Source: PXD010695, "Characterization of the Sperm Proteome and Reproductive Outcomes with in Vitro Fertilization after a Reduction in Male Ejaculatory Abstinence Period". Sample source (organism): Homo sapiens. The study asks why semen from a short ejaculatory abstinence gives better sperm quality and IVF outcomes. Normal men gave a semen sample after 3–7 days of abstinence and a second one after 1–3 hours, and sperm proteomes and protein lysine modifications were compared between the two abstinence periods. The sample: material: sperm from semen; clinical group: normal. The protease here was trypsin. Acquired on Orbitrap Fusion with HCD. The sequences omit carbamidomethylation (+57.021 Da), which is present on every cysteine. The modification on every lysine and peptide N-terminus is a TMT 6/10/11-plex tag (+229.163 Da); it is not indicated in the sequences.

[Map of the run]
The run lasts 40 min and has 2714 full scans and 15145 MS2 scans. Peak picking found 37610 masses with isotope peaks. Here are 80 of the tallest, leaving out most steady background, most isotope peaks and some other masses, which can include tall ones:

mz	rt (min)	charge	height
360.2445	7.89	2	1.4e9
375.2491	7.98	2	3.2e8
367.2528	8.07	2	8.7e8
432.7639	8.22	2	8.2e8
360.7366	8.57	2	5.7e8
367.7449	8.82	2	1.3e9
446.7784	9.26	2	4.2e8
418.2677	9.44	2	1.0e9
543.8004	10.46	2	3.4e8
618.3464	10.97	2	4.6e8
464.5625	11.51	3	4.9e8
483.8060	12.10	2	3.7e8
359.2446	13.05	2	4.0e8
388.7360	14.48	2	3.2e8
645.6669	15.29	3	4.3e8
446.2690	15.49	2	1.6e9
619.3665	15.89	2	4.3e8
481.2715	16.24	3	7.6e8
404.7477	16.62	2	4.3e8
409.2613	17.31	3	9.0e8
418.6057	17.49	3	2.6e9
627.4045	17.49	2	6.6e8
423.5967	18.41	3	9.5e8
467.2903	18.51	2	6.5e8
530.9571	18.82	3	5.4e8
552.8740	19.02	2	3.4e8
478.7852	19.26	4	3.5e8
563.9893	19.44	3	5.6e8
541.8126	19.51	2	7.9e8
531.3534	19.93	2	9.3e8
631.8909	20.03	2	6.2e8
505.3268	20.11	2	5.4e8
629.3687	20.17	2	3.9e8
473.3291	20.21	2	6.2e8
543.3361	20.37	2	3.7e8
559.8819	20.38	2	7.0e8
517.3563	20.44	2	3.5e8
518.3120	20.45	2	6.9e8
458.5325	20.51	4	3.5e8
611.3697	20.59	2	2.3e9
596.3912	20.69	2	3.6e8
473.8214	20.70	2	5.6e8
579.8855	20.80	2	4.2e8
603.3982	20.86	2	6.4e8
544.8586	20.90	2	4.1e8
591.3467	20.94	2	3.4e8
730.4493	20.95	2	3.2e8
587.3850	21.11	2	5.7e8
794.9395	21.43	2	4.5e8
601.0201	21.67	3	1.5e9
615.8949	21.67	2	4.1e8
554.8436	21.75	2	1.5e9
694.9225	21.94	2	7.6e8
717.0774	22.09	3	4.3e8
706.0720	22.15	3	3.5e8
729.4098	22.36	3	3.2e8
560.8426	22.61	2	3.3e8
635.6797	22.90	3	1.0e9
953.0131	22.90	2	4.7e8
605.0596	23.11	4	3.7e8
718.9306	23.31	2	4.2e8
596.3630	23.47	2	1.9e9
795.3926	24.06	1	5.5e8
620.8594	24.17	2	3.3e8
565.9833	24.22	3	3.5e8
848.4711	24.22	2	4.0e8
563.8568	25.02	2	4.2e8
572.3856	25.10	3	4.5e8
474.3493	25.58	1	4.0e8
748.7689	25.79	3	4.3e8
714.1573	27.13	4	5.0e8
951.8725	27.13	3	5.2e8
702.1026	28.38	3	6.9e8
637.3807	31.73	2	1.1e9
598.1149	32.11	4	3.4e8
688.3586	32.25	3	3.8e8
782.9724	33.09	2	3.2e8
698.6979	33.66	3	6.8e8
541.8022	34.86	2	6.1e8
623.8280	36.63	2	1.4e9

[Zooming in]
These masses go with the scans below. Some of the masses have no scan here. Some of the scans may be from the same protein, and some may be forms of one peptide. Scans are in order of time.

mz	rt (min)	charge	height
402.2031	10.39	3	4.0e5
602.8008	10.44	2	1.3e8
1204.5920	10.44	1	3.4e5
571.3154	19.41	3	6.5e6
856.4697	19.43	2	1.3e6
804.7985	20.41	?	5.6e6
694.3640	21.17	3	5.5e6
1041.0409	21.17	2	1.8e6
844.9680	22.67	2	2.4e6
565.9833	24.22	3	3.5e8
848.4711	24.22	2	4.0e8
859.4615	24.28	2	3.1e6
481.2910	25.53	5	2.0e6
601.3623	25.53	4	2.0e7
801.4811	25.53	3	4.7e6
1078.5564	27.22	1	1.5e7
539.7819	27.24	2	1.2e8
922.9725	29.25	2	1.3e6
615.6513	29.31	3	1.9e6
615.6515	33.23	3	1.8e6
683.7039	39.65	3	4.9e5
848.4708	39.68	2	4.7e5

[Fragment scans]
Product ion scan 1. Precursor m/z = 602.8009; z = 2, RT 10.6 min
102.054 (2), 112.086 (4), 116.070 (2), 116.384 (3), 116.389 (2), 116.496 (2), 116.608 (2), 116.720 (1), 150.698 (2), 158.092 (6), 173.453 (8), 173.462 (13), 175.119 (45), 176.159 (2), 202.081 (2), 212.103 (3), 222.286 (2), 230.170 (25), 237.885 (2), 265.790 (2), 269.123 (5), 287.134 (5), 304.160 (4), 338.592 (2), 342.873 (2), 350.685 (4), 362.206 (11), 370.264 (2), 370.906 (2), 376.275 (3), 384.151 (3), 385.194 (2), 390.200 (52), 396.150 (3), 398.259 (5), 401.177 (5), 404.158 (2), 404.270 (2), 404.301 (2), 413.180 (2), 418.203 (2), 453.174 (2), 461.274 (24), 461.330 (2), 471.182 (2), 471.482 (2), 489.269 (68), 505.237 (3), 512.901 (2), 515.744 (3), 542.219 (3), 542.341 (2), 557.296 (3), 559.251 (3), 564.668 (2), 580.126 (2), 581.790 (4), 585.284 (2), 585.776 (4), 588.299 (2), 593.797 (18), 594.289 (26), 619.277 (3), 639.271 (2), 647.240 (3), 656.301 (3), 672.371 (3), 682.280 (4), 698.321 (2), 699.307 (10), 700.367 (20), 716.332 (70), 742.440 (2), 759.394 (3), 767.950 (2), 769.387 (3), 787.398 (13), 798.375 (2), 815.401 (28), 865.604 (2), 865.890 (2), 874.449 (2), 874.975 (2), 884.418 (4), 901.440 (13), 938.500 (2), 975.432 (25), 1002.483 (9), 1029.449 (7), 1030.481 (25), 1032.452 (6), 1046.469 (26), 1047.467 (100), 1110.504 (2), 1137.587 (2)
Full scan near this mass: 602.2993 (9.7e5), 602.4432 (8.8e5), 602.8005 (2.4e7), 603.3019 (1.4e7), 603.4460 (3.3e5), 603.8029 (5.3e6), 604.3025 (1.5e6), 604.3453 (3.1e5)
Matched peaks:
* 716.332 = y6
* 489.269 = b2
* 390.200 = b1
* 175.119 = y1
* 815.401 = y7
* 594.289 = precursor-NH3²⁺
* 230.170 = whole tag
* 1030.481 = b7
* 461.274 = a2
* 700.367 = b4
* 593.797 = precursor-H2O²⁺
* 787.398 = b5
* 901.440 = b6
* 362.206 = a1
* 699.307 = y6-NH3
* 1002.483 = a7
* 158.092 = y1-NH3
* 287.134 = y2-NH3
* 401.177 = y3-NH3
* 112.086 = imm R-NH3
* 304.160 = y2
* 884.418 = b6-NH3
* 619.277 = y5
* 505.237 = y4
* 672.371 = a4
* 542.219 = internal-PNSNE
* 212.103 = internal-PN
* 769.387 = b5-H2O
* 798.375 = y7-NH3
* 202.081 = internal-NS
* 102.054 = imm E
* 698.321 = y6-H2O
* 413.180 = internal-PNSN
* 418.203 = y3
What it could be:
1. CVPNSNER (confidence 99%)
From: Lactotransferrin (LTF, P02788)

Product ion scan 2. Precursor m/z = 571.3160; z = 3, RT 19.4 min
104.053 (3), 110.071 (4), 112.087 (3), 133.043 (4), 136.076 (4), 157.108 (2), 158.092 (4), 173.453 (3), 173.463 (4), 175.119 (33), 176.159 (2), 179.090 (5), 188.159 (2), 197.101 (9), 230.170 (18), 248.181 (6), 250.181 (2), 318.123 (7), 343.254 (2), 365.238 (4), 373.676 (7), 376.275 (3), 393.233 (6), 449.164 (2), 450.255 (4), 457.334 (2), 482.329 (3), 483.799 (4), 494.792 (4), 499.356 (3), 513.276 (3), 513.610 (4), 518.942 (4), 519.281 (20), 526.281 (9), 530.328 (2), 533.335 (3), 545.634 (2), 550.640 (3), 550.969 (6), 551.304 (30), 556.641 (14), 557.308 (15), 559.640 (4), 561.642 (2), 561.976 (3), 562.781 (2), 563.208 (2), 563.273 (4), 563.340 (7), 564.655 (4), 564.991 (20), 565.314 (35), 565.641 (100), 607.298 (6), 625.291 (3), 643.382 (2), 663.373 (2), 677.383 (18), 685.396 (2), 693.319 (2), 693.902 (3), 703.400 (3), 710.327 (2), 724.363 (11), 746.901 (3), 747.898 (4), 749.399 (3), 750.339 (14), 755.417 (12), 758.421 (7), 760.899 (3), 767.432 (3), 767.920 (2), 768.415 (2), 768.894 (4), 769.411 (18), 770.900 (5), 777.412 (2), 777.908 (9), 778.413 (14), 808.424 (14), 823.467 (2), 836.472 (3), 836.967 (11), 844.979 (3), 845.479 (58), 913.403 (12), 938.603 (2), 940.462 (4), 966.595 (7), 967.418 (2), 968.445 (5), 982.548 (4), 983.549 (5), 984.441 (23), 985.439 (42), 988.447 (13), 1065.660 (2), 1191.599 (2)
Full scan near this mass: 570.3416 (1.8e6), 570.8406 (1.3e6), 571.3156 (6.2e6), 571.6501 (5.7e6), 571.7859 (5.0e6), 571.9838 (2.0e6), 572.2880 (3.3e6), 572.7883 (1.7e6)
Matched peaks:
* 565.641 = precursor-NH3³⁺
* 565.314 = precursor-H2O³⁺
* 175.119 = y1
* 769.411 = b12²⁺
* 230.170 = whole tag
* 966.595 = b7
* 373.676 = y6²⁺
* 607.298 = y11²⁺
* 136.076 = imm Y
* 158.092 = y1-NH3
* 483.799 = b7²⁺
* 112.087 = imm R-NH3
* 760.899 = b12-NH3²⁺
* 533.335 = b8²⁺
* 482.329 = b2-NH3
* 499.356 = b2
* 693.902 = b11²⁺
* 250.181 = b2²⁺
* 643.382 = b10²⁺
* 343.254 = b1
* 938.603 = a7
* 157.108 = y1-H2O
* 1065.660 = b8
What it could be:
1. LRPVAAEVYGTER plus a sodium ion in place of a proton (+21.982 Da), site not determined (confidence 90%)
From: Lactotransferrin (LTF, P02788)

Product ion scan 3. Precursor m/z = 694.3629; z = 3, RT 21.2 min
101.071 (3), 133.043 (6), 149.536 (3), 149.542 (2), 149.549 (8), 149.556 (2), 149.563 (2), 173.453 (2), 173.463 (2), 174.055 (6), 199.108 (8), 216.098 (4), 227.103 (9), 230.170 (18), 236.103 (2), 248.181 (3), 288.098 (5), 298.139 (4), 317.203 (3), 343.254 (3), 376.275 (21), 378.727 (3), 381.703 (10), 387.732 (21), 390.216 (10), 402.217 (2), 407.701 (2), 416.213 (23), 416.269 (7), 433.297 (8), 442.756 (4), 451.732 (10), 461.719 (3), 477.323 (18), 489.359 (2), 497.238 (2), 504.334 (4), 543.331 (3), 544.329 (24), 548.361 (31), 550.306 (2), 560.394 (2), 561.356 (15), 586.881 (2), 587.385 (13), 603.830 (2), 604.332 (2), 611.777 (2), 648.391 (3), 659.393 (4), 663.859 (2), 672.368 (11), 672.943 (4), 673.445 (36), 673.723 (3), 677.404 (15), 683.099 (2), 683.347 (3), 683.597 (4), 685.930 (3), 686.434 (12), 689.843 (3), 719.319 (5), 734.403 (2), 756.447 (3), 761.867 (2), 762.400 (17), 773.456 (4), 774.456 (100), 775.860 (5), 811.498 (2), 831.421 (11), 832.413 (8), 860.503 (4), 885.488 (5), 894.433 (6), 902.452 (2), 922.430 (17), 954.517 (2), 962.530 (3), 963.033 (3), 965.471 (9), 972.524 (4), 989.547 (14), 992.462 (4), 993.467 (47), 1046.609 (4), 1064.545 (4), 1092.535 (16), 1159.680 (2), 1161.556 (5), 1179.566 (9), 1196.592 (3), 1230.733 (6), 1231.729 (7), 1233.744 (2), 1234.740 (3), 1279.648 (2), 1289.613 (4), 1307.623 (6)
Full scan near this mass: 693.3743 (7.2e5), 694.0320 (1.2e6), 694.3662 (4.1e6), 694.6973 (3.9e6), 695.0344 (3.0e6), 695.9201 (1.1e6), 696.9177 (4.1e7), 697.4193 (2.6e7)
Matched peaks:
* 774.456 = y5
* 993.467 = b6
* 548.361 = y3
* 544.329 = b3
* 387.732 = y5²⁺
* 376.275 = y1
* 477.323 = y2
* 230.170 = whole tag
* 922.430 = b5
* 762.400 = b4
* 1092.535 = b7
* 677.404 = y4
* 989.547 = y7
* 227.103 = internal-PE
* 1179.566 = b8
* 965.471 = a6
* 199.108 = internal-PE-CO
* 416.269 = b2
* 1307.623 = b9
* 894.433 = a5
* 133.043 = imm C(cam)
* 885.488 = y6-NH3
* 1161.556 = b8-H2O
* 216.098 = internal-SQ
* 972.524 = y7-NH3
* 442.756 = y6-H2O²⁺
* 659.393 = y4-H2O
* 1289.613 = b9-H2O
* 298.139 = internal-PEA
* 1064.545 = a7
* 756.447 = y5-H2O
* 378.727 = y5-H2O²⁺
* 101.071 = imm Q
* 317.203 = b1
* 734.403 = a4
What it could be:
1. SVQW[Dioxidation]CAVSQPEATK (confidence 90%)
From: Lactotransferrin (LTF, P02788)

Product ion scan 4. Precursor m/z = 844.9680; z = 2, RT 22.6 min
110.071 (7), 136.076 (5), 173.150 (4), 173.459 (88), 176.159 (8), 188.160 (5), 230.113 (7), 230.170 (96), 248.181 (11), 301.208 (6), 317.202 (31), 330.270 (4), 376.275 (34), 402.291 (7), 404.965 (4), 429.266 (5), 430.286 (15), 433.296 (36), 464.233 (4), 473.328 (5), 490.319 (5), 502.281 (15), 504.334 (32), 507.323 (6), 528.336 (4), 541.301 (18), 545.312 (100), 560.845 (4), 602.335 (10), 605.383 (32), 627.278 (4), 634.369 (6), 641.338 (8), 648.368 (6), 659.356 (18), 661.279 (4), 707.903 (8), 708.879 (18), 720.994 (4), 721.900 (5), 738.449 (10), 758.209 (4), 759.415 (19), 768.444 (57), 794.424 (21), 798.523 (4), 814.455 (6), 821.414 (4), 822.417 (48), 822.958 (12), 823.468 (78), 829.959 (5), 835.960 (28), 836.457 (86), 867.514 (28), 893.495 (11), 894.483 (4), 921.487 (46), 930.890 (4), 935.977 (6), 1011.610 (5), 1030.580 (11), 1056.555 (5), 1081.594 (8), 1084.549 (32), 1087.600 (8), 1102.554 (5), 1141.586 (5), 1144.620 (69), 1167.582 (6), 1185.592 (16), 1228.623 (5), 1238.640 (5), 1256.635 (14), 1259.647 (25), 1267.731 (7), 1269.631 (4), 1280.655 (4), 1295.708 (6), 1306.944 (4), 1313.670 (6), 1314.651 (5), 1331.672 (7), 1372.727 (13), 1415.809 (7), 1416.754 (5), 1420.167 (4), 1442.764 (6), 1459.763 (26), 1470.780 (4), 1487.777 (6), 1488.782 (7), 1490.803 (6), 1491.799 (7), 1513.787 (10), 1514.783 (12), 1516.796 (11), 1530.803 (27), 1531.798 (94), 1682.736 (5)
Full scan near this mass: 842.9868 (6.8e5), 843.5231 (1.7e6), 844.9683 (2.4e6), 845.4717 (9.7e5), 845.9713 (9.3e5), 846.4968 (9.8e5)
Matched peaks:
* 545.312 = b3
* 230.170 = whole tag
* 836.457 = precursor-NH3²⁺
* 1144.620 = y9
* 768.444 = y5
* 822.417 = b6
* 921.487 = b7
* 433.296 = y2
* 376.275 = y1
* 504.334 = y3
* 1084.549 = b8
* 605.383 = y4
* 317.202 = b1
* 835.960 = precursor-H2O²⁺
* 867.514 = y6
* 1259.647 = y10
* 794.424 = a6
* 659.356 = b5
* 1185.592 = b9
* 430.286 = b2
* 1256.635 = b10
* 1372.727 = y11
* 893.495 = a7
* 1030.580 = y7
* 602.335 = b4
* 1087.600 = y8
* 402.291 = a2
* 230.113 = internal-TAG
* 1167.582 = b9-H2O
* 136.076 = imm Y
* 1056.555 = a8
What it could be:
1. SLDGGYVYTAGK (confidence 99%)
From: Lactotransferrin (LTF, P02788)

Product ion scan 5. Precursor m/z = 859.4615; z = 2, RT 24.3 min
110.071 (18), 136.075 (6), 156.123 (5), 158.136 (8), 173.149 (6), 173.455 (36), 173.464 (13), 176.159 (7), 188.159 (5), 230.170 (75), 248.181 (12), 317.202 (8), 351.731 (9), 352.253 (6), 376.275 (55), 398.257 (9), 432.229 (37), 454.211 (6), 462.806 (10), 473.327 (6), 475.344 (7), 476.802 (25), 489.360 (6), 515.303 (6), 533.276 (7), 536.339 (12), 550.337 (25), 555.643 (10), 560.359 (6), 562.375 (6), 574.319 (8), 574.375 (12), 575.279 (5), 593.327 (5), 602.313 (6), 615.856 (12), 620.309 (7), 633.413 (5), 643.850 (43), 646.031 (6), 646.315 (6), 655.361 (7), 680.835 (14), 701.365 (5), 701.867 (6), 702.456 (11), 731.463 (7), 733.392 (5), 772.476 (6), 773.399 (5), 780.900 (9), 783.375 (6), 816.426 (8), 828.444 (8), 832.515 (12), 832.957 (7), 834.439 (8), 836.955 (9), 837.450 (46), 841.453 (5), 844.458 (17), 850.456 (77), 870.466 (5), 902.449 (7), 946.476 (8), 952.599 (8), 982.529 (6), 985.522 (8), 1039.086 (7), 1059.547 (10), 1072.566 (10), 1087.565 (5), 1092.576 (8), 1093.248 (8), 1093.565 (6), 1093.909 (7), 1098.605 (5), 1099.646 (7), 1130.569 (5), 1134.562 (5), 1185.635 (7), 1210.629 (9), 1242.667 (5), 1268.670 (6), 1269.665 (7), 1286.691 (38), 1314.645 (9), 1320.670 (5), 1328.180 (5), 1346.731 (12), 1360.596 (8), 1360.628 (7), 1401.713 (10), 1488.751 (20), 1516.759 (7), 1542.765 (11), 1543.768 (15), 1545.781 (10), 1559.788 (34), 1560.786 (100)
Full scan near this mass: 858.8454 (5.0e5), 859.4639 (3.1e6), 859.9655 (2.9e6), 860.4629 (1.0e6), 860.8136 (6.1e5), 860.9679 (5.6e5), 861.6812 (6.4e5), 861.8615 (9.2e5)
Matched peaks: -
What it could be: unassigned

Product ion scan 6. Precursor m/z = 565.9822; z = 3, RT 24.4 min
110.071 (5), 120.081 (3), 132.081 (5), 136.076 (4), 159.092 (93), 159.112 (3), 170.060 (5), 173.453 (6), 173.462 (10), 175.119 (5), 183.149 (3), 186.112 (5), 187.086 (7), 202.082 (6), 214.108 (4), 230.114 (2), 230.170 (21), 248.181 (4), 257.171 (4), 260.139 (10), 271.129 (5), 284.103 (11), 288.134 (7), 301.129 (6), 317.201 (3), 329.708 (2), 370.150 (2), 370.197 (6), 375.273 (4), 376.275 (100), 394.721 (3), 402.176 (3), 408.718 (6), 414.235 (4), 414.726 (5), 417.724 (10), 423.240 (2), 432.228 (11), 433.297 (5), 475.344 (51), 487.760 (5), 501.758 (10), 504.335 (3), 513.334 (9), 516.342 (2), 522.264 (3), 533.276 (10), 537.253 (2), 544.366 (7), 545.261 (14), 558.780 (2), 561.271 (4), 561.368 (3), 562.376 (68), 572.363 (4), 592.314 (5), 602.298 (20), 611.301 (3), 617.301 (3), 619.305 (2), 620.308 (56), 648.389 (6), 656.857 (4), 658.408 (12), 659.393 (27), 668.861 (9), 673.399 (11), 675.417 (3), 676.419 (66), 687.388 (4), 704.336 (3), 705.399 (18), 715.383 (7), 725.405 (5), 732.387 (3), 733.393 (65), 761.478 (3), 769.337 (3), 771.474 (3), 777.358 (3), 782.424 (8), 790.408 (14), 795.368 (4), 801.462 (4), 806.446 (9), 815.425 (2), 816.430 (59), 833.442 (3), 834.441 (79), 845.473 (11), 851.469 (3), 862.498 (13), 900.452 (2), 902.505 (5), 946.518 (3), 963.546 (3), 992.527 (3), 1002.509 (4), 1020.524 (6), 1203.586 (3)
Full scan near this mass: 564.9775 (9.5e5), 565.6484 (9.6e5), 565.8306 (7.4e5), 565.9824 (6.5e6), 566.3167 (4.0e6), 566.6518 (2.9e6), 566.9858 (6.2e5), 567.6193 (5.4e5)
Matched peaks:
* 376.275 = y1
* 159.092 = imm W
* 834.441 = b6
* 562.376 = y3
* 676.419 = y4
* 733.393 = b5
* 816.430 = b6-H2O
* 620.308 = b4
* 475.344 = y2
* 659.393 = y4-NH3
* 230.170 = whole tag
* 602.298 = b4-H2O
* 705.399 = a5
* 862.498 = y5
* 658.408 = y4-H2O
* 845.473 = y5-NH3
* 432.228 = b2
* 260.139 = internal-TW-CO
* 533.276 = b3
* 806.446 = a6
* 288.134 = internal-TW
* 715.383 = b5-H2O
* 544.366 = y3-H2O
* 301.129 = internal-WN
* 1020.524 = b7
* 202.082 = internal-NS
* 592.314 = a4
* 1002.509 = b7-H2O
* 963.546 = y6
* 946.518 = y6-NH3
* 317.201 = b1
* 1203.586 = b9-H2O
* 992.527 = a7
* 402.176 = internal-TWN
* 329.708 = y4-H2O²⁺
* 423.240 = y5-NH3²⁺
What it could be:
1. SDTSLTWNSVK (confidence 99%)
From: Lactotransferrin (LTF, P02788)

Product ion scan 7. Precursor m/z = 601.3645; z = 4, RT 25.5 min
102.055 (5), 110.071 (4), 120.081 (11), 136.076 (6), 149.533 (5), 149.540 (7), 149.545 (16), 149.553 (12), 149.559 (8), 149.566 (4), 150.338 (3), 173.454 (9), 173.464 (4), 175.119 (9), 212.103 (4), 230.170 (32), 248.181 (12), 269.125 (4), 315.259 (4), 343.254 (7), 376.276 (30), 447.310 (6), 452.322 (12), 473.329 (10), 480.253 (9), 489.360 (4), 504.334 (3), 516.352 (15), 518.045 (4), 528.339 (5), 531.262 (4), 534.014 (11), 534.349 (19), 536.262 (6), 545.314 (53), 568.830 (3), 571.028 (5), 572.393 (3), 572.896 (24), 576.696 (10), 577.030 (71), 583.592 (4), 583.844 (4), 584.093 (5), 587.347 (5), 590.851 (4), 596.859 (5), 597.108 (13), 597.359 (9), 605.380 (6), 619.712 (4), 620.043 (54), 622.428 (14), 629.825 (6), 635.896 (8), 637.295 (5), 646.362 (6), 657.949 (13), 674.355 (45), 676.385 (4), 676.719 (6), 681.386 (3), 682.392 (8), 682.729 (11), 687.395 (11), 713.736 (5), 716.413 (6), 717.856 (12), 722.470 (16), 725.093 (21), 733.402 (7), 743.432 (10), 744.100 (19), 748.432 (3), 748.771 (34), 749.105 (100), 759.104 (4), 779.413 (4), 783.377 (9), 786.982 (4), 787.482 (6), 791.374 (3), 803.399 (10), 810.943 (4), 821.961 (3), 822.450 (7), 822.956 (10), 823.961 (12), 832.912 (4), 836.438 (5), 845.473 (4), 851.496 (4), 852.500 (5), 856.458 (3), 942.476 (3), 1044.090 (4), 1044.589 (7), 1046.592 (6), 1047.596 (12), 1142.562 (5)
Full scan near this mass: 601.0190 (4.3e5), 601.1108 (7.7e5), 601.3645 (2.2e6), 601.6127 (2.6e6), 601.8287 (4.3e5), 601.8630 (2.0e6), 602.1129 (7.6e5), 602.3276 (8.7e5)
Matched peaks:
* 577.030 = y11³⁺
* 620.043 = y12³⁺
* 545.314 = b3
* 674.355 = b4
* 230.170 = whole tag
* 376.276 = y1
* 572.896 = y6²⁺
* 534.349 = y10³⁺ iso1
* 722.470 = y9²⁺
* 516.352 = y5²⁺
* 622.428 = y7²⁺
* 657.949 = y8²⁺
* 597.108 = precursor-NH3⁴⁺
* 452.322 = y4²⁺
* 687.395 = y14³⁺
* 534.014 = y10³⁺
* 803.399 = b5
* 480.253 = b6²⁺
* 597.359 = precursor-NH3⁴⁺ iso1
* 343.254 = b1
* 646.362 = a4
* 536.262 = b7-NH3²⁺
* 629.825 = b9²⁺
* 676.719 = b14³⁺ iso1
* 596.859 = precursor-H2O⁴⁺
* 1142.562 = b8-NH3
* 102.055 = imm E
* 676.385 = b14³⁺
* 315.259 = a1
* 942.476 = b6-NH3
What it could be:
1. LSDEEREAVLQGLKK (confidence 98%)
From: Enkurin (ENKUR, Q8TC29)

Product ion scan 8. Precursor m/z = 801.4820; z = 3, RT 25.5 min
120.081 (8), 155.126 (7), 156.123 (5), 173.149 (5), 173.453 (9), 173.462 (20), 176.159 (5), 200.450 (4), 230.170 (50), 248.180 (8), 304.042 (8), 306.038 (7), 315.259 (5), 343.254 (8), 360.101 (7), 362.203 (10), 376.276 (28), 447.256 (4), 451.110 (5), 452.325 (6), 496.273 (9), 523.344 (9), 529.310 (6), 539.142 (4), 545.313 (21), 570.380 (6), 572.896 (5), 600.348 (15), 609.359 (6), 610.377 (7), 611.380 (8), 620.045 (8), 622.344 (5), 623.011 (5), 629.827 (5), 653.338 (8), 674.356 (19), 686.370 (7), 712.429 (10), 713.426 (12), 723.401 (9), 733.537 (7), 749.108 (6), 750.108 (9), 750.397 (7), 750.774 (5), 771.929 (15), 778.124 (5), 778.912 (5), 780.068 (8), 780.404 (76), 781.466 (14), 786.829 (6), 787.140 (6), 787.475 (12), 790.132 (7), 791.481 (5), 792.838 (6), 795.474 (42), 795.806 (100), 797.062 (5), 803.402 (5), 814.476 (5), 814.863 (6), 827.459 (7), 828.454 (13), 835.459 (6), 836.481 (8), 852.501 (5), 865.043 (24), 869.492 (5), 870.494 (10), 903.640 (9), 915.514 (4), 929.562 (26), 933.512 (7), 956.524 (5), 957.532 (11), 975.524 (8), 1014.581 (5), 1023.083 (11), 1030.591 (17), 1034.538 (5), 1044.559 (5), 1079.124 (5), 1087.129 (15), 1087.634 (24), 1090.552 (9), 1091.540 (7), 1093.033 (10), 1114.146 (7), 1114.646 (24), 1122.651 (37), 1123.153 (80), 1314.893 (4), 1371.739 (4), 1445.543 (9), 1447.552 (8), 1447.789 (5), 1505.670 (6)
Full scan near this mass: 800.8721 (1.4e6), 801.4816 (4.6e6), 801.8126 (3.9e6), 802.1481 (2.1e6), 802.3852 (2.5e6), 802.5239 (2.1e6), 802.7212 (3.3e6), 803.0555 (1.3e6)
Same neutral mass as scan 7, in a different charge state and at about the same time. The peaks in common include scan 7's b3, b4, b5, b9²⁺, y1, y4²⁺, y6²⁺ and y12³⁺.
Matched peaks:
* 795.806 = precursor-NH3³⁺
* 230.170 = whole tag
* 795.474 = precursor-H2O³⁺
* 376.276 = y1
* 929.562 = y12²⁺
* 865.043 = y11²⁺
* 545.313 = b3
* 674.356 = b4
* 1030.591 = y14²⁺
* 903.640 = y4
* 343.254 = b1
* 620.045 = y12³⁺
* 686.370 = b10²⁺
* 733.537 = y2
* 750.397 = b11²⁺
* 835.459 = b13²⁺
* 452.325 = y4²⁺
* 803.402 = b5
* 778.912 = b12²⁺
* 629.827 = b9²⁺
* 572.896 = y6²⁺
* 315.259 = a1
* 1314.893 = y8
* 1371.739 = b10
What it could be:
1. LSDEEREAVLQGLKK (confidence 99%)
From: Enkurin (ENKUR, Q8TC29)

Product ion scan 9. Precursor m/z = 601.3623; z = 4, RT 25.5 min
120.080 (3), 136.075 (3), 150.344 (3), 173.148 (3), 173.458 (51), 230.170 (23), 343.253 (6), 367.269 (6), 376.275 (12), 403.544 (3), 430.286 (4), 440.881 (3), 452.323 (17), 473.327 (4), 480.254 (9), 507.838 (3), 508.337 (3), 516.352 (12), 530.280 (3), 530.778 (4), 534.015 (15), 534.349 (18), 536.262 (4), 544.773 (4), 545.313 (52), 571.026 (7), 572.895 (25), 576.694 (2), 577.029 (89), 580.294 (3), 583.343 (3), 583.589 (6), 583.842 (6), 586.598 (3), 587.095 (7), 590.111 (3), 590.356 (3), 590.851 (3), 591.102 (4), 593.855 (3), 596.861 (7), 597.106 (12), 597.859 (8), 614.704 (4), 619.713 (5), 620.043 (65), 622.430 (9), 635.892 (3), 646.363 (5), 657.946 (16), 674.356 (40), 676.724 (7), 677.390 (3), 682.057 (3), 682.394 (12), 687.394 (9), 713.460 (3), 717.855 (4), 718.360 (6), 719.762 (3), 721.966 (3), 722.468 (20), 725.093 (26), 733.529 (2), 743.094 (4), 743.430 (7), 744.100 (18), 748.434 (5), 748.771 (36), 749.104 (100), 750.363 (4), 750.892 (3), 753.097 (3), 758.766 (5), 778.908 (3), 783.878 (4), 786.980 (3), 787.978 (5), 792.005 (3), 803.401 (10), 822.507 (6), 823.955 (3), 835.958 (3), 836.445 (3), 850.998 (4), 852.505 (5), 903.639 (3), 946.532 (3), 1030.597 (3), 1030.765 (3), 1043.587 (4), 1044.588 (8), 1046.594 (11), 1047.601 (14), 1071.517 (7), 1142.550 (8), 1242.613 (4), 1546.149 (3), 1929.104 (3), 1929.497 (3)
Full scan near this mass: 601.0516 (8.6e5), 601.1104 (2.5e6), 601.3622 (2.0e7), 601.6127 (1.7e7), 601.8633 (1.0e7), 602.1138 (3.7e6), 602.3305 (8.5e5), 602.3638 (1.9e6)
The same neutral mass as scan 8, in a different charge state and at about the same time. Recurring here: that scan's b12²⁺, y1, y2, y4, y4²⁺, y6²⁺, y12³⁺ and y14²⁺.
Matched peaks:
* 577.029 = y11³⁺
* 620.043 = y12³⁺
* 545.313 = b3
* 674.356 = b4
* 572.895 = y6²⁺
* 230.170 = whole tag
* 722.468 = y9²⁺
* 534.349 = y10³⁺ iso1
* 452.323 = y4²⁺
* 657.946 = y8²⁺
* 534.015 = y10³⁺
* 376.275 = y1
* 597.106 = precursor-NH3⁴⁺
* 516.352 = y5²⁺
* 803.401 = b5
* 622.430 = y7²⁺
* 480.254 = b6²⁺
* 687.394 = y14³⁺
* 1142.550 = b8-NH3
* 1071.517 = b7-NH3
* 596.861 = precursor-H2O⁴⁺
* 343.253 = b1
* 367.269 = y2²⁺
* 646.363 = a4
* 536.262 = b7-NH3²⁺
* 544.773 = b7²⁺
* 430.286 = b2
* 792.005 = y10-NH3²⁺
* 508.337 = y5-NH3²⁺ iso1
* 713.460 = y9-H2O²⁺
* 778.908 = b12²⁺
* 507.838 = y5-NH3²⁺
* 580.294 = b8²⁺
* 903.639 = y4
* 1030.597 = y14²⁺
* 733.529 = y2
What it could be:
1. LSDEEREAVLQGLKK (confidence 99%)
From: Enkurin (ENKUR, Q8TC29)

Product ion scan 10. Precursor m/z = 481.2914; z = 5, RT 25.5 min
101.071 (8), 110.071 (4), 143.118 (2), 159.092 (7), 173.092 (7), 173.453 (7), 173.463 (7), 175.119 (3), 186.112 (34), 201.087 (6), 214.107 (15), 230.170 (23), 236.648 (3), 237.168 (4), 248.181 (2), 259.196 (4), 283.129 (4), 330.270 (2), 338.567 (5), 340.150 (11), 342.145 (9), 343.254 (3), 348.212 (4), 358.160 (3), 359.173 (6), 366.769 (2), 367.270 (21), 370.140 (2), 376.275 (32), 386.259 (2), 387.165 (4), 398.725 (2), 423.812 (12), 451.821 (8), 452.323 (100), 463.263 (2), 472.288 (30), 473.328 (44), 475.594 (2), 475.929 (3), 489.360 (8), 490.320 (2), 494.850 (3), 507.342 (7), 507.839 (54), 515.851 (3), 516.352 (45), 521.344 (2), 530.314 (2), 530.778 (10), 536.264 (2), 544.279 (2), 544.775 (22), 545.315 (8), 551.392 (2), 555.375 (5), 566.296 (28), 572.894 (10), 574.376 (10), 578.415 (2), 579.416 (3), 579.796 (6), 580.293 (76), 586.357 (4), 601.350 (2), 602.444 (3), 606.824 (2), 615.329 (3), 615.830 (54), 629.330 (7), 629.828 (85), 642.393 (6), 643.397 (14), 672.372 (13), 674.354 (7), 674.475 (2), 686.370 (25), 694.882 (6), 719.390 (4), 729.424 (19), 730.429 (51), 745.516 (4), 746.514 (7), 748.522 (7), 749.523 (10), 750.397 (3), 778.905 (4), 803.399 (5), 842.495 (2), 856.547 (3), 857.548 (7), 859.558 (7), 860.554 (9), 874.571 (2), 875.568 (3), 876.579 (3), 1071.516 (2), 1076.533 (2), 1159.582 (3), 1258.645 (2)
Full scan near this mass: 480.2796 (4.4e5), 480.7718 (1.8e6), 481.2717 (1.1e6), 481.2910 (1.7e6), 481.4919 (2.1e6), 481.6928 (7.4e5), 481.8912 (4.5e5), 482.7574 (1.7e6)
The same neutral mass as scan 9, at another charge and at about the same time. Shared peaks include scan 9's b7²⁺, b8²⁺, b12²⁺, y1, y2²⁺, y4²⁺, y5²⁺ and y6²⁺.
Matched peaks:
* 452.323 = y4²⁺
* 629.828 = b9²⁺
* 580.293 = b8²⁺
* 507.839 = y5-NH3²⁺
* 516.352 = y5²⁺
* 376.275 = y1
* 686.370 = b10²⁺
* 230.170 = whole tag
* 544.775 = b7²⁺
* 367.270 = y2²⁺
* 423.812 = y3²⁺
* 572.894 = y6²⁺
* 101.071 = imm Q
* 545.315 = b3
* 173.092 = internal-EA-CO
* 674.354 = b4
* 201.087 = internal-EA
* 803.399 = b5
* 778.905 = b12²⁺
* 343.254 = b1
* 1159.582 = b8
* 750.397 = b11²⁺
* 536.264 = b7-NH3²⁺
* 1071.516 = b7-NH3
* 1258.645 = b9
What it could be:
1. LSDEEREAVLQGLKK (confidence 99%)
From: Enkurin (ENKUR, Q8TC29)

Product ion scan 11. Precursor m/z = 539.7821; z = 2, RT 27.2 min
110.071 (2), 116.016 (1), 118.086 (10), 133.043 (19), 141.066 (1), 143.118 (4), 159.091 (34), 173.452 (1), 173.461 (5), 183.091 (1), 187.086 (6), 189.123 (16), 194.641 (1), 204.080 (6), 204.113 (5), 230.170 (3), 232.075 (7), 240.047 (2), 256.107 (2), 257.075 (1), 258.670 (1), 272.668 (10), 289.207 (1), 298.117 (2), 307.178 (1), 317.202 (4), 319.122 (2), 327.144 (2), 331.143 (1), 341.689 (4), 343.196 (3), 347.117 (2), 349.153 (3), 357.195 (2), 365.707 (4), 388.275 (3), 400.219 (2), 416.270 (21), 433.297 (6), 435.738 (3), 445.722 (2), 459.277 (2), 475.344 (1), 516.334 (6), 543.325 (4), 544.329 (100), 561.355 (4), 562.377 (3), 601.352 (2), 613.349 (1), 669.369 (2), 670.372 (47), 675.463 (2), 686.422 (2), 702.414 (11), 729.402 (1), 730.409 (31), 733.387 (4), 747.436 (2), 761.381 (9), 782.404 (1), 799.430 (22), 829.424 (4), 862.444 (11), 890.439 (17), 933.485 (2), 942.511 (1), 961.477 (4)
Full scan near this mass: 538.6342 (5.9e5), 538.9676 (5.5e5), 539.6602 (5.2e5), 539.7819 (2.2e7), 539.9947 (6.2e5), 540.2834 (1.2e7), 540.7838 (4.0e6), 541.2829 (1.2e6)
Relative to scan 3, this peptide measures about 1002.52 Da lighter. The peaks in common include scan 3's b1, b2 and b3.
Matched peaks:
* 544.329 = b3
* 159.091 = imm W
* 730.409 = b4
* 416.270 = b2
* 133.043 = imm C(cam)
* 890.439 = b5
* 189.123 = y2
* 862.444 = a5
* 702.414 = a4
* 118.086 = y1
* 232.075 = internal-CA
* 516.334 = a3
* 204.080 = internal-CA-CO
* 961.477 = b6
* 317.202 = b1
* 349.153 = y3
* 230.170 = whole tag
* 388.275 = a2
* 319.122 = internal-WC-CO
* 347.117 = internal-WC
* 933.485 = a6
* 331.143 = y3-H2O
* 289.207 = a1
What it could be:
1. SVQWCAV (confidence 99%)
From: Lactotransferrin (LTF, P02788)

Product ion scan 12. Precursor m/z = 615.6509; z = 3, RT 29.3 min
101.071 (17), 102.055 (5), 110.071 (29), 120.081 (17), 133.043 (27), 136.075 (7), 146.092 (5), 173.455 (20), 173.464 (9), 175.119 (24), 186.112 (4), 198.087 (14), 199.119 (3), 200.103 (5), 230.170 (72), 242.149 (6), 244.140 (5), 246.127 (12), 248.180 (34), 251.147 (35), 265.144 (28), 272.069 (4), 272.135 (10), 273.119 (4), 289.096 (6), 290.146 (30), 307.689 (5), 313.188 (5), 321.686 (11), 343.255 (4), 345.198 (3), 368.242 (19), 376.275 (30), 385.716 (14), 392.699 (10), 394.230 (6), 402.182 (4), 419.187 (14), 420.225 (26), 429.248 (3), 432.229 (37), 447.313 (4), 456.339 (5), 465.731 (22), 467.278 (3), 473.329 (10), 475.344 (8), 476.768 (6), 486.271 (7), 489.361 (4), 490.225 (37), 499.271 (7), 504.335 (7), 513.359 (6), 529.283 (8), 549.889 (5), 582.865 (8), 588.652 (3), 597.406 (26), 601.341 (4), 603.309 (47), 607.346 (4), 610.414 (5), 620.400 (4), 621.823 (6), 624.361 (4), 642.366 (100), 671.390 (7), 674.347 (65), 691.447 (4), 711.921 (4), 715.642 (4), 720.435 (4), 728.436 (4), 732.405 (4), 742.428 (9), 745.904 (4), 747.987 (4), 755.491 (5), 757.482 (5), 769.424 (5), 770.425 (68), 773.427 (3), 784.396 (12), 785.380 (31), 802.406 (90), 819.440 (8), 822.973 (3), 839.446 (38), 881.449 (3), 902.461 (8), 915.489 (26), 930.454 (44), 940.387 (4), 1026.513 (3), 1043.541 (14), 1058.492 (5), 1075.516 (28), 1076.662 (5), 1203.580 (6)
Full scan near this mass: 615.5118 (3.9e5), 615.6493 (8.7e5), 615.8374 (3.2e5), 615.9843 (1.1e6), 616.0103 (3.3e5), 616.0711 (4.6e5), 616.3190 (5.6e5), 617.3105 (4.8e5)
Matched peaks:
* 642.366 = b4
* 802.406 = y7
* 230.170 = whole tag
* 770.425 = b5
* 674.347 = y6
* 603.309 = y5
* 930.454 = b6
* 432.229 = b2
* 490.225 = y4
* 785.380 = y7-NH3
* 290.146 = y2
* 1075.516 = y9
* 133.043 = imm C(cam)
* 915.489 = y8
* 175.119 = y1
* 101.071 = imm Q
* 1043.541 = b7
* 419.187 = y3
* 784.396 = y7-H2O
* 272.135 = y2-H2O
* 392.699 = y7-H2O²⁺
* 742.428 = a5
* 902.461 = a6
* 529.283 = b3
* 1203.580 = y10
* 242.149 = internal-IQ
* 289.096 = internal-QC
* 200.103 = internal-QA
* 102.055 = imm E
* 1058.492 = y9-NH3
* 313.188 = internal-IQA
* 273.119 = y2-NH3
* 624.361 = b4-H2O
* 402.182 = internal-IQC
* 1026.513 = b7-NH3
* 345.198 = b1
What it could be:
1. DSPIQCIQAIAEN[Deamidated]R (confidence 99%)
From: Lactotransferrin (LTF, P02788)

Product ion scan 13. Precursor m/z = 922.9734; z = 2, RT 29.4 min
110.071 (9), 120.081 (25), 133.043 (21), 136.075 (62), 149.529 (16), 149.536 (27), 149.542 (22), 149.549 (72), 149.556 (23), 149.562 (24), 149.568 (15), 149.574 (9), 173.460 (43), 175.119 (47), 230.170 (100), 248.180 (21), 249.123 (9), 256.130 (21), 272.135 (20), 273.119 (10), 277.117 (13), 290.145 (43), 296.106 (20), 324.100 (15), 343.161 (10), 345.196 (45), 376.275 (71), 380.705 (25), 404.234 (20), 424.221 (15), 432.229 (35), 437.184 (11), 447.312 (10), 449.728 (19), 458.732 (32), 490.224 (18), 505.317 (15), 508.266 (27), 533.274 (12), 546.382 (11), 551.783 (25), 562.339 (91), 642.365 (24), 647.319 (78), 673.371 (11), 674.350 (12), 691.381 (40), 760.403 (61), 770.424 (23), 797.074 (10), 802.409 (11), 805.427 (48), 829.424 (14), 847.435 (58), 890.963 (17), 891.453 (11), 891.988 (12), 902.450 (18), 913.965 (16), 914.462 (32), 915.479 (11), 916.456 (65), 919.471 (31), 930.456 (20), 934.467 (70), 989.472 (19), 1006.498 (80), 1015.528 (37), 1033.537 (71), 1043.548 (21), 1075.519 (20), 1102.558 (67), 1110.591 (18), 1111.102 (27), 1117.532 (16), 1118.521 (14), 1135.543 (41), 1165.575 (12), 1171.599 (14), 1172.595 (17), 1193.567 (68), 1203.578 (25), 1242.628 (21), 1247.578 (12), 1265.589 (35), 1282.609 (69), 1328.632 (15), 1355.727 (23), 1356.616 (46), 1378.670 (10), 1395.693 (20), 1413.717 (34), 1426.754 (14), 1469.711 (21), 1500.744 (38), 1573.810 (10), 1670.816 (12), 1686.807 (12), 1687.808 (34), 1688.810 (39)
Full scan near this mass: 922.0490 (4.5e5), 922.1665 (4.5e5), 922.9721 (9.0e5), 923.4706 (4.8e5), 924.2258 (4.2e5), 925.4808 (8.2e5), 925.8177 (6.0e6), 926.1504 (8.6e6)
Same neutral mass as scan 12, at another charge and at about the same time. Shared peaks include that scan's y1, y2, y4, y6, y7, y8, y9 and y10.
Matched peaks:
* 230.170 = whole tag
* 175.119 = y1
* 345.196 = b1
* 290.145 = y2
* 1500.744 = y13
* 432.229 = b2
* 1413.717 = y12
* 914.462 = precursor-NH3²⁺
* 1203.578 = y10
* 642.365 = b4
* 770.424 = b5
* 1355.727 = b10
* 133.043 = imm C(cam)
* 1242.628 = b9
* 1043.548 = b7
* 404.234 = a2
* 930.456 = b6
* 1075.519 = y9
* 1395.693 = y12-H2O
* 272.135 = y2-H2O
* 490.224 = y4
* 1172.595 = b8 iso1
* 913.965 = precursor-H2O²⁺
* 1426.754 = b11
* 1171.599 = b8
* 674.350 = y6
* 1670.816 = b13
* 915.479 = y8
* 802.409 = y7
* 273.119 = y2-NH3
What it could be:
1. DSPIQCIQAIAEN[Deamidated]R (confidence 99%)
From: Lactotransferrin (LTF, P02788)

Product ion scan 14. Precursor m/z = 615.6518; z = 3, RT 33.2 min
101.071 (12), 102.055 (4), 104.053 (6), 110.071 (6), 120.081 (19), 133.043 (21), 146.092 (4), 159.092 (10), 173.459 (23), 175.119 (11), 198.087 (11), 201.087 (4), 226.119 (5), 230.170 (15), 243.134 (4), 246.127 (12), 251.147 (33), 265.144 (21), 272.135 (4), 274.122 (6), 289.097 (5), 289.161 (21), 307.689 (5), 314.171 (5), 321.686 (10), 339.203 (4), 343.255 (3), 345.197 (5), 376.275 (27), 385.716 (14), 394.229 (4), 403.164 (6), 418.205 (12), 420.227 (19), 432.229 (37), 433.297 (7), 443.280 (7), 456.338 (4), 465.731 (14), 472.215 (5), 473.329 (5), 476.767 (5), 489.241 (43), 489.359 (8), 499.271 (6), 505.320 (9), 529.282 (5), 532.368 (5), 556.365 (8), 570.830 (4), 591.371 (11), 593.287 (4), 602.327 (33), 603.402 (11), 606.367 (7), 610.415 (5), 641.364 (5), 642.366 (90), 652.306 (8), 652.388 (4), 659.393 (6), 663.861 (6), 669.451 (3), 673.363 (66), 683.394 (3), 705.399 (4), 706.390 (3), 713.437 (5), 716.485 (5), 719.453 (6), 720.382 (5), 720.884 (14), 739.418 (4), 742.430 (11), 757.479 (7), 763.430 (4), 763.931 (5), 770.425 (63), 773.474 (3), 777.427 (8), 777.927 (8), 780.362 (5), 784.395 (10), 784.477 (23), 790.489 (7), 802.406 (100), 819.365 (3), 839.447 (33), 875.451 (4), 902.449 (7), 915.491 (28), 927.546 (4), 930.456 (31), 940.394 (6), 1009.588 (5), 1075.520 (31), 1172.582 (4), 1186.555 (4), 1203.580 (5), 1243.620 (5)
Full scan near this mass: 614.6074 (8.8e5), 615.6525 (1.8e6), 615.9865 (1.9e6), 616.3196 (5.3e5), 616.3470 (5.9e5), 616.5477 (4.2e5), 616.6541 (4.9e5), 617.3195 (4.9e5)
Same neutral mass as scan 13, at another charge, but 4 min later. A modification may sit on another residue here, which would move the fragments between the two sites. Shared peaks include scan 13's b4, b5, b6, y1, y7, y8, y9 and y10.
Matched peaks:
* 802.406 = y7
* 642.366 = b4
* 673.363 = y6
* 770.425 = b5
* 489.241 = y4
* 432.229 = b2
* 602.327 = y5
* 930.456 = b6
* 1075.520 = y9
* 915.491 = y8
* 133.043 = imm C(cam)
* 289.161 = y2
* 230.170 = whole tag
* 101.071 = imm Q
* 418.205 = y3
* 246.127 = internal-CI-CO
* 742.430 = a5
* 175.119 = y1
* 784.395 = y7-H2O
* 403.164 = internal-CIQ[Deamidated]
* 274.122 = internal-CI
* 472.215 = y4-NH3
* 289.097 = internal-QC
* 345.197 = b1
* 314.171 = internal-IQ[Deamidated]A
* 1203.580 = y10
* 529.282 = b3
* 1243.620 = b9
* 272.135 = y2-NH3
* 1172.582 = b8
* 593.287 = y10-H2O²⁺
* 1186.555 = y10-NH3
* 339.203 = internal-PIQ
* 243.134 = internal-IQ[Deamidated]
* 102.055 = imm E
* 201.087 = internal-Q[Deamidated]A
What it could be:
1. DSPIQCIQ[Deamidated]AIAENR (confidence 99%)
From: Lactotransferrin (LTF, P02788)

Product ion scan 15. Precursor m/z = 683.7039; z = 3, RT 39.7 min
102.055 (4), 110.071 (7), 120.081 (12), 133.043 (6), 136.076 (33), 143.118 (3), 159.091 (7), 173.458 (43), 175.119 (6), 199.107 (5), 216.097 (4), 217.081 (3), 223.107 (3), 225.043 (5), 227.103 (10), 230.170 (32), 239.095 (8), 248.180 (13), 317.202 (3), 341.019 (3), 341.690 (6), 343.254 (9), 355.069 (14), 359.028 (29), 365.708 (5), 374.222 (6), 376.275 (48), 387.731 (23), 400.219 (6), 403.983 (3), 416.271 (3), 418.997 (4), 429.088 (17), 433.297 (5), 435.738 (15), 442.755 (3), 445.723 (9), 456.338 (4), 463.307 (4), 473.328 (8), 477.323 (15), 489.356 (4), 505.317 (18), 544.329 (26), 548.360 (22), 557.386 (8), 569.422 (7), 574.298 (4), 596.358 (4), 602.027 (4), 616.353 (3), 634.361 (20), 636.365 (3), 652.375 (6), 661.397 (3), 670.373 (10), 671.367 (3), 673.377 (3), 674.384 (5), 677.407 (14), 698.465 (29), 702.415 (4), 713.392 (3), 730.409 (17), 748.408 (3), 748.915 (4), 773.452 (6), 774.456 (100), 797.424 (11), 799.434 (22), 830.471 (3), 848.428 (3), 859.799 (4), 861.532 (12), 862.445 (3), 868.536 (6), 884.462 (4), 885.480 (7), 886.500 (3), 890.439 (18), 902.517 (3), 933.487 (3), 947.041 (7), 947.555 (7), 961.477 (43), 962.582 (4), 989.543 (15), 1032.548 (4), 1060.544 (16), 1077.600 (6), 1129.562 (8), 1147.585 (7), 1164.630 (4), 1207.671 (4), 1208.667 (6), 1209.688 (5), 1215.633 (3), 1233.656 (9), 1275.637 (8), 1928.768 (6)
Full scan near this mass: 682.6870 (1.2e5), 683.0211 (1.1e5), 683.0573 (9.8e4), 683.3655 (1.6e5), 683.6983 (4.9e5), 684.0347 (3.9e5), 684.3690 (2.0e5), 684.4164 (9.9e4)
Against scan 3, this peptide measures about 31.98 Da lighter. Shared peaks include that scan's b3, y1, y2, y3, y4, y5, y5²⁺ and y7. Shifted by that mass: that scan's b4 to 730.409, b5 to 890.439, b6 to 961.477, b7 to 1060.544, b8 to 1147.585.
Matched peaks:
* 774.456 = y5
* 376.275 = y1
* 961.477 = b6
* 230.170 = whole tag
* 544.329 = b3
* 387.731 = y5²⁺
* 548.360 = y3
* 890.439 = b5
* 730.409 = b4
* 1060.544 = b7
* 477.323 = y2
* 989.543 = y7
* 677.407 = y4
* 1275.637 = b9
* 1129.562 = b8-H2O
* 159.091 = imm W
* 885.480 = y6-NH3
* 1147.585 = b8
* 133.043 = imm C(cam)
* 1032.548 = a7
* 702.415 = a4
* 102.055 = imm E
* 416.271 = b2
* 902.517 = y6
* 933.487 = a6
* 442.755 = y6-H2O²⁺
* 317.202 = b1
* 862.445 = a5
What it could be:
1. SVQWCAVSQPEATK (confidence 90%)
From: Lactotransferrin (LTF, P02788)
Likely co-fragmented peptide: LLLEYTDSSYEEK, 3+, precursor 683.37. Ions: b2 456.338, y2 505.317, b3 569.422, y3 634.361, b4 698.465, y4 797.424, b5 861.532, y5 884.462, b6 962.582, b7 1077.600, b8 1164.630

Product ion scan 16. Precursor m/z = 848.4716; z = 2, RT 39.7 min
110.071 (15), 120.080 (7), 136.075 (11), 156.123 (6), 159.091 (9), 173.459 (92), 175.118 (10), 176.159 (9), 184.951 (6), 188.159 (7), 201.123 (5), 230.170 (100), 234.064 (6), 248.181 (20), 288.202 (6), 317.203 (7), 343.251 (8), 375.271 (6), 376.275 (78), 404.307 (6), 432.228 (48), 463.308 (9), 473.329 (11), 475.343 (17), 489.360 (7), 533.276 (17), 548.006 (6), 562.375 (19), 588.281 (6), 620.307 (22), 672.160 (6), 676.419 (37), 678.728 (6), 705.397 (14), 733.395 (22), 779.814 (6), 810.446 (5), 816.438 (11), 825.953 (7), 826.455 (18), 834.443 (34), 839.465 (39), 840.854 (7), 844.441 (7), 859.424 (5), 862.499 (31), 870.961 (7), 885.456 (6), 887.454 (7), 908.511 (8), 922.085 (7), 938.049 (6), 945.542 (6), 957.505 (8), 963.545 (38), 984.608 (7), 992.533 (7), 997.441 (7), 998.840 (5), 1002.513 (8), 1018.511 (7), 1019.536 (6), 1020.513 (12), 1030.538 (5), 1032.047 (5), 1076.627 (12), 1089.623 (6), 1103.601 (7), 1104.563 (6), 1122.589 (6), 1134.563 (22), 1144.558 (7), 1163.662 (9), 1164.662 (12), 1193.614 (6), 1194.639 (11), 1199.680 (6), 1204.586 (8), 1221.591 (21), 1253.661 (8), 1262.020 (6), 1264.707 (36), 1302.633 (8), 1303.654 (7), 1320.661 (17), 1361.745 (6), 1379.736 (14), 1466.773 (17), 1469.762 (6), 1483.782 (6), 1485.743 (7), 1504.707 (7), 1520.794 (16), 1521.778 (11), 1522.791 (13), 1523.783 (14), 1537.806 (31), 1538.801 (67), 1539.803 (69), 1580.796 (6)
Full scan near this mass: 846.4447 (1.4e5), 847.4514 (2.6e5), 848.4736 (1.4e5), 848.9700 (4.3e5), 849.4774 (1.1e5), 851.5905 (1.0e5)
Same neutral mass as scan 6, at another charge, but 15 min later. Shared peaks include scan 6's b6, b7, y1, y2, y3, y4, y5 and y6.
Matched peaks:
* 230.170 = whole tag
* 376.275 = y1
* 432.228 = b2
* 839.465 = precursor-H2O²⁺
* 963.545 = y6
* 676.419 = y4
* 1264.707 = y9
* 834.443 = b6
* 862.499 = y5
* 620.307 = b4
* 1134.563 = b8
* 733.395 = b5
* 1221.591 = b9
* 562.375 = y3
* 475.343 = y2
* 1320.661 = b10
* 533.276 = b3
* 705.397 = a5
* 1379.736 = y10
* 1164.662 = y8 iso1
* 1076.627 = y7
* 1020.513 = b7
* 1163.662 = y8
* 159.091 = imm W
* 1002.513 = b7-H2O
* 317.203 = b1
* 945.542 = y6-H2O
* 201.123 = internal-SL
What it could be:
1. SDTSLTWNSVK (confidence 99%)
From: Lactotransferrin (LTF, P02788)

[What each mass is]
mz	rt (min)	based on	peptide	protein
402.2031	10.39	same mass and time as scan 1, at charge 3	CVPNSNER	LTF
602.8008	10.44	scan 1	CVPNSNER	LTF
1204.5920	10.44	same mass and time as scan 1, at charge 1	CVPNSNER	LTF
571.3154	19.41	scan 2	LRPVAAEVYGTER plus a sodium ion in place of a proton (+21.982 Da), site not determined	LTF
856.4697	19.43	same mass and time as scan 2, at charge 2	LRPVAAEVYGTER plus a sodium ion in place of a proton (+21.982 Da), site not determined	LTF
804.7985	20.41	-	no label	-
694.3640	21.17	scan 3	SVQW[Dioxidation]CAVSQPEATK	LTF
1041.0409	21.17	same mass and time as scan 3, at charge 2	SVQW[Dioxidation]CAVSQPEATK	LTF
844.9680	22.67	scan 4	SLDGGYVYTAGK	LTF
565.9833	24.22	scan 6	SDTSLTWNSVK	LTF
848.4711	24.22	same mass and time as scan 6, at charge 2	SDTSLTWNSVK	LTF
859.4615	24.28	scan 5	no label	-
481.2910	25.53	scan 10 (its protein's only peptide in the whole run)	LSDEEREAVLQGLKK	ENKUR (rests on one peptide)
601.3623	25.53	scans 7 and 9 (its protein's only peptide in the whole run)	LSDEEREAVLQGLKK	ENKUR (rests on one peptide)
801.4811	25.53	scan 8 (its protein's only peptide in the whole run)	LSDEEREAVLQGLKK	ENKUR (rests on one peptide)
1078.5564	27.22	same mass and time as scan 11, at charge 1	SVQWCAV	LTF
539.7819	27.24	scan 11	SVQWCAV	LTF
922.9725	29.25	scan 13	DSPIQCIQAIAEN[Deamidated]R	LTF
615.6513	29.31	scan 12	DSPIQCIQAIAEN[Deamidated]R	LTF
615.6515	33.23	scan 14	DSPIQCIQ[Deamidated]AIAENR	LTF
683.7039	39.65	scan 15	SVQWCAVSQPEATK	LTF
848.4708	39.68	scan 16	SDTSLTWNSVK	LTF

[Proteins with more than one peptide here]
- Scans 1, 2, 3, 4, 6, 11, 12, 13, 14, 15 and 16: 7 peptides of Lactotransferrin (LTF, P02788). These scans cover residues 24-37, 59-72, 93-105, 412-423, 463-473 and 536-543 of its 710 residues.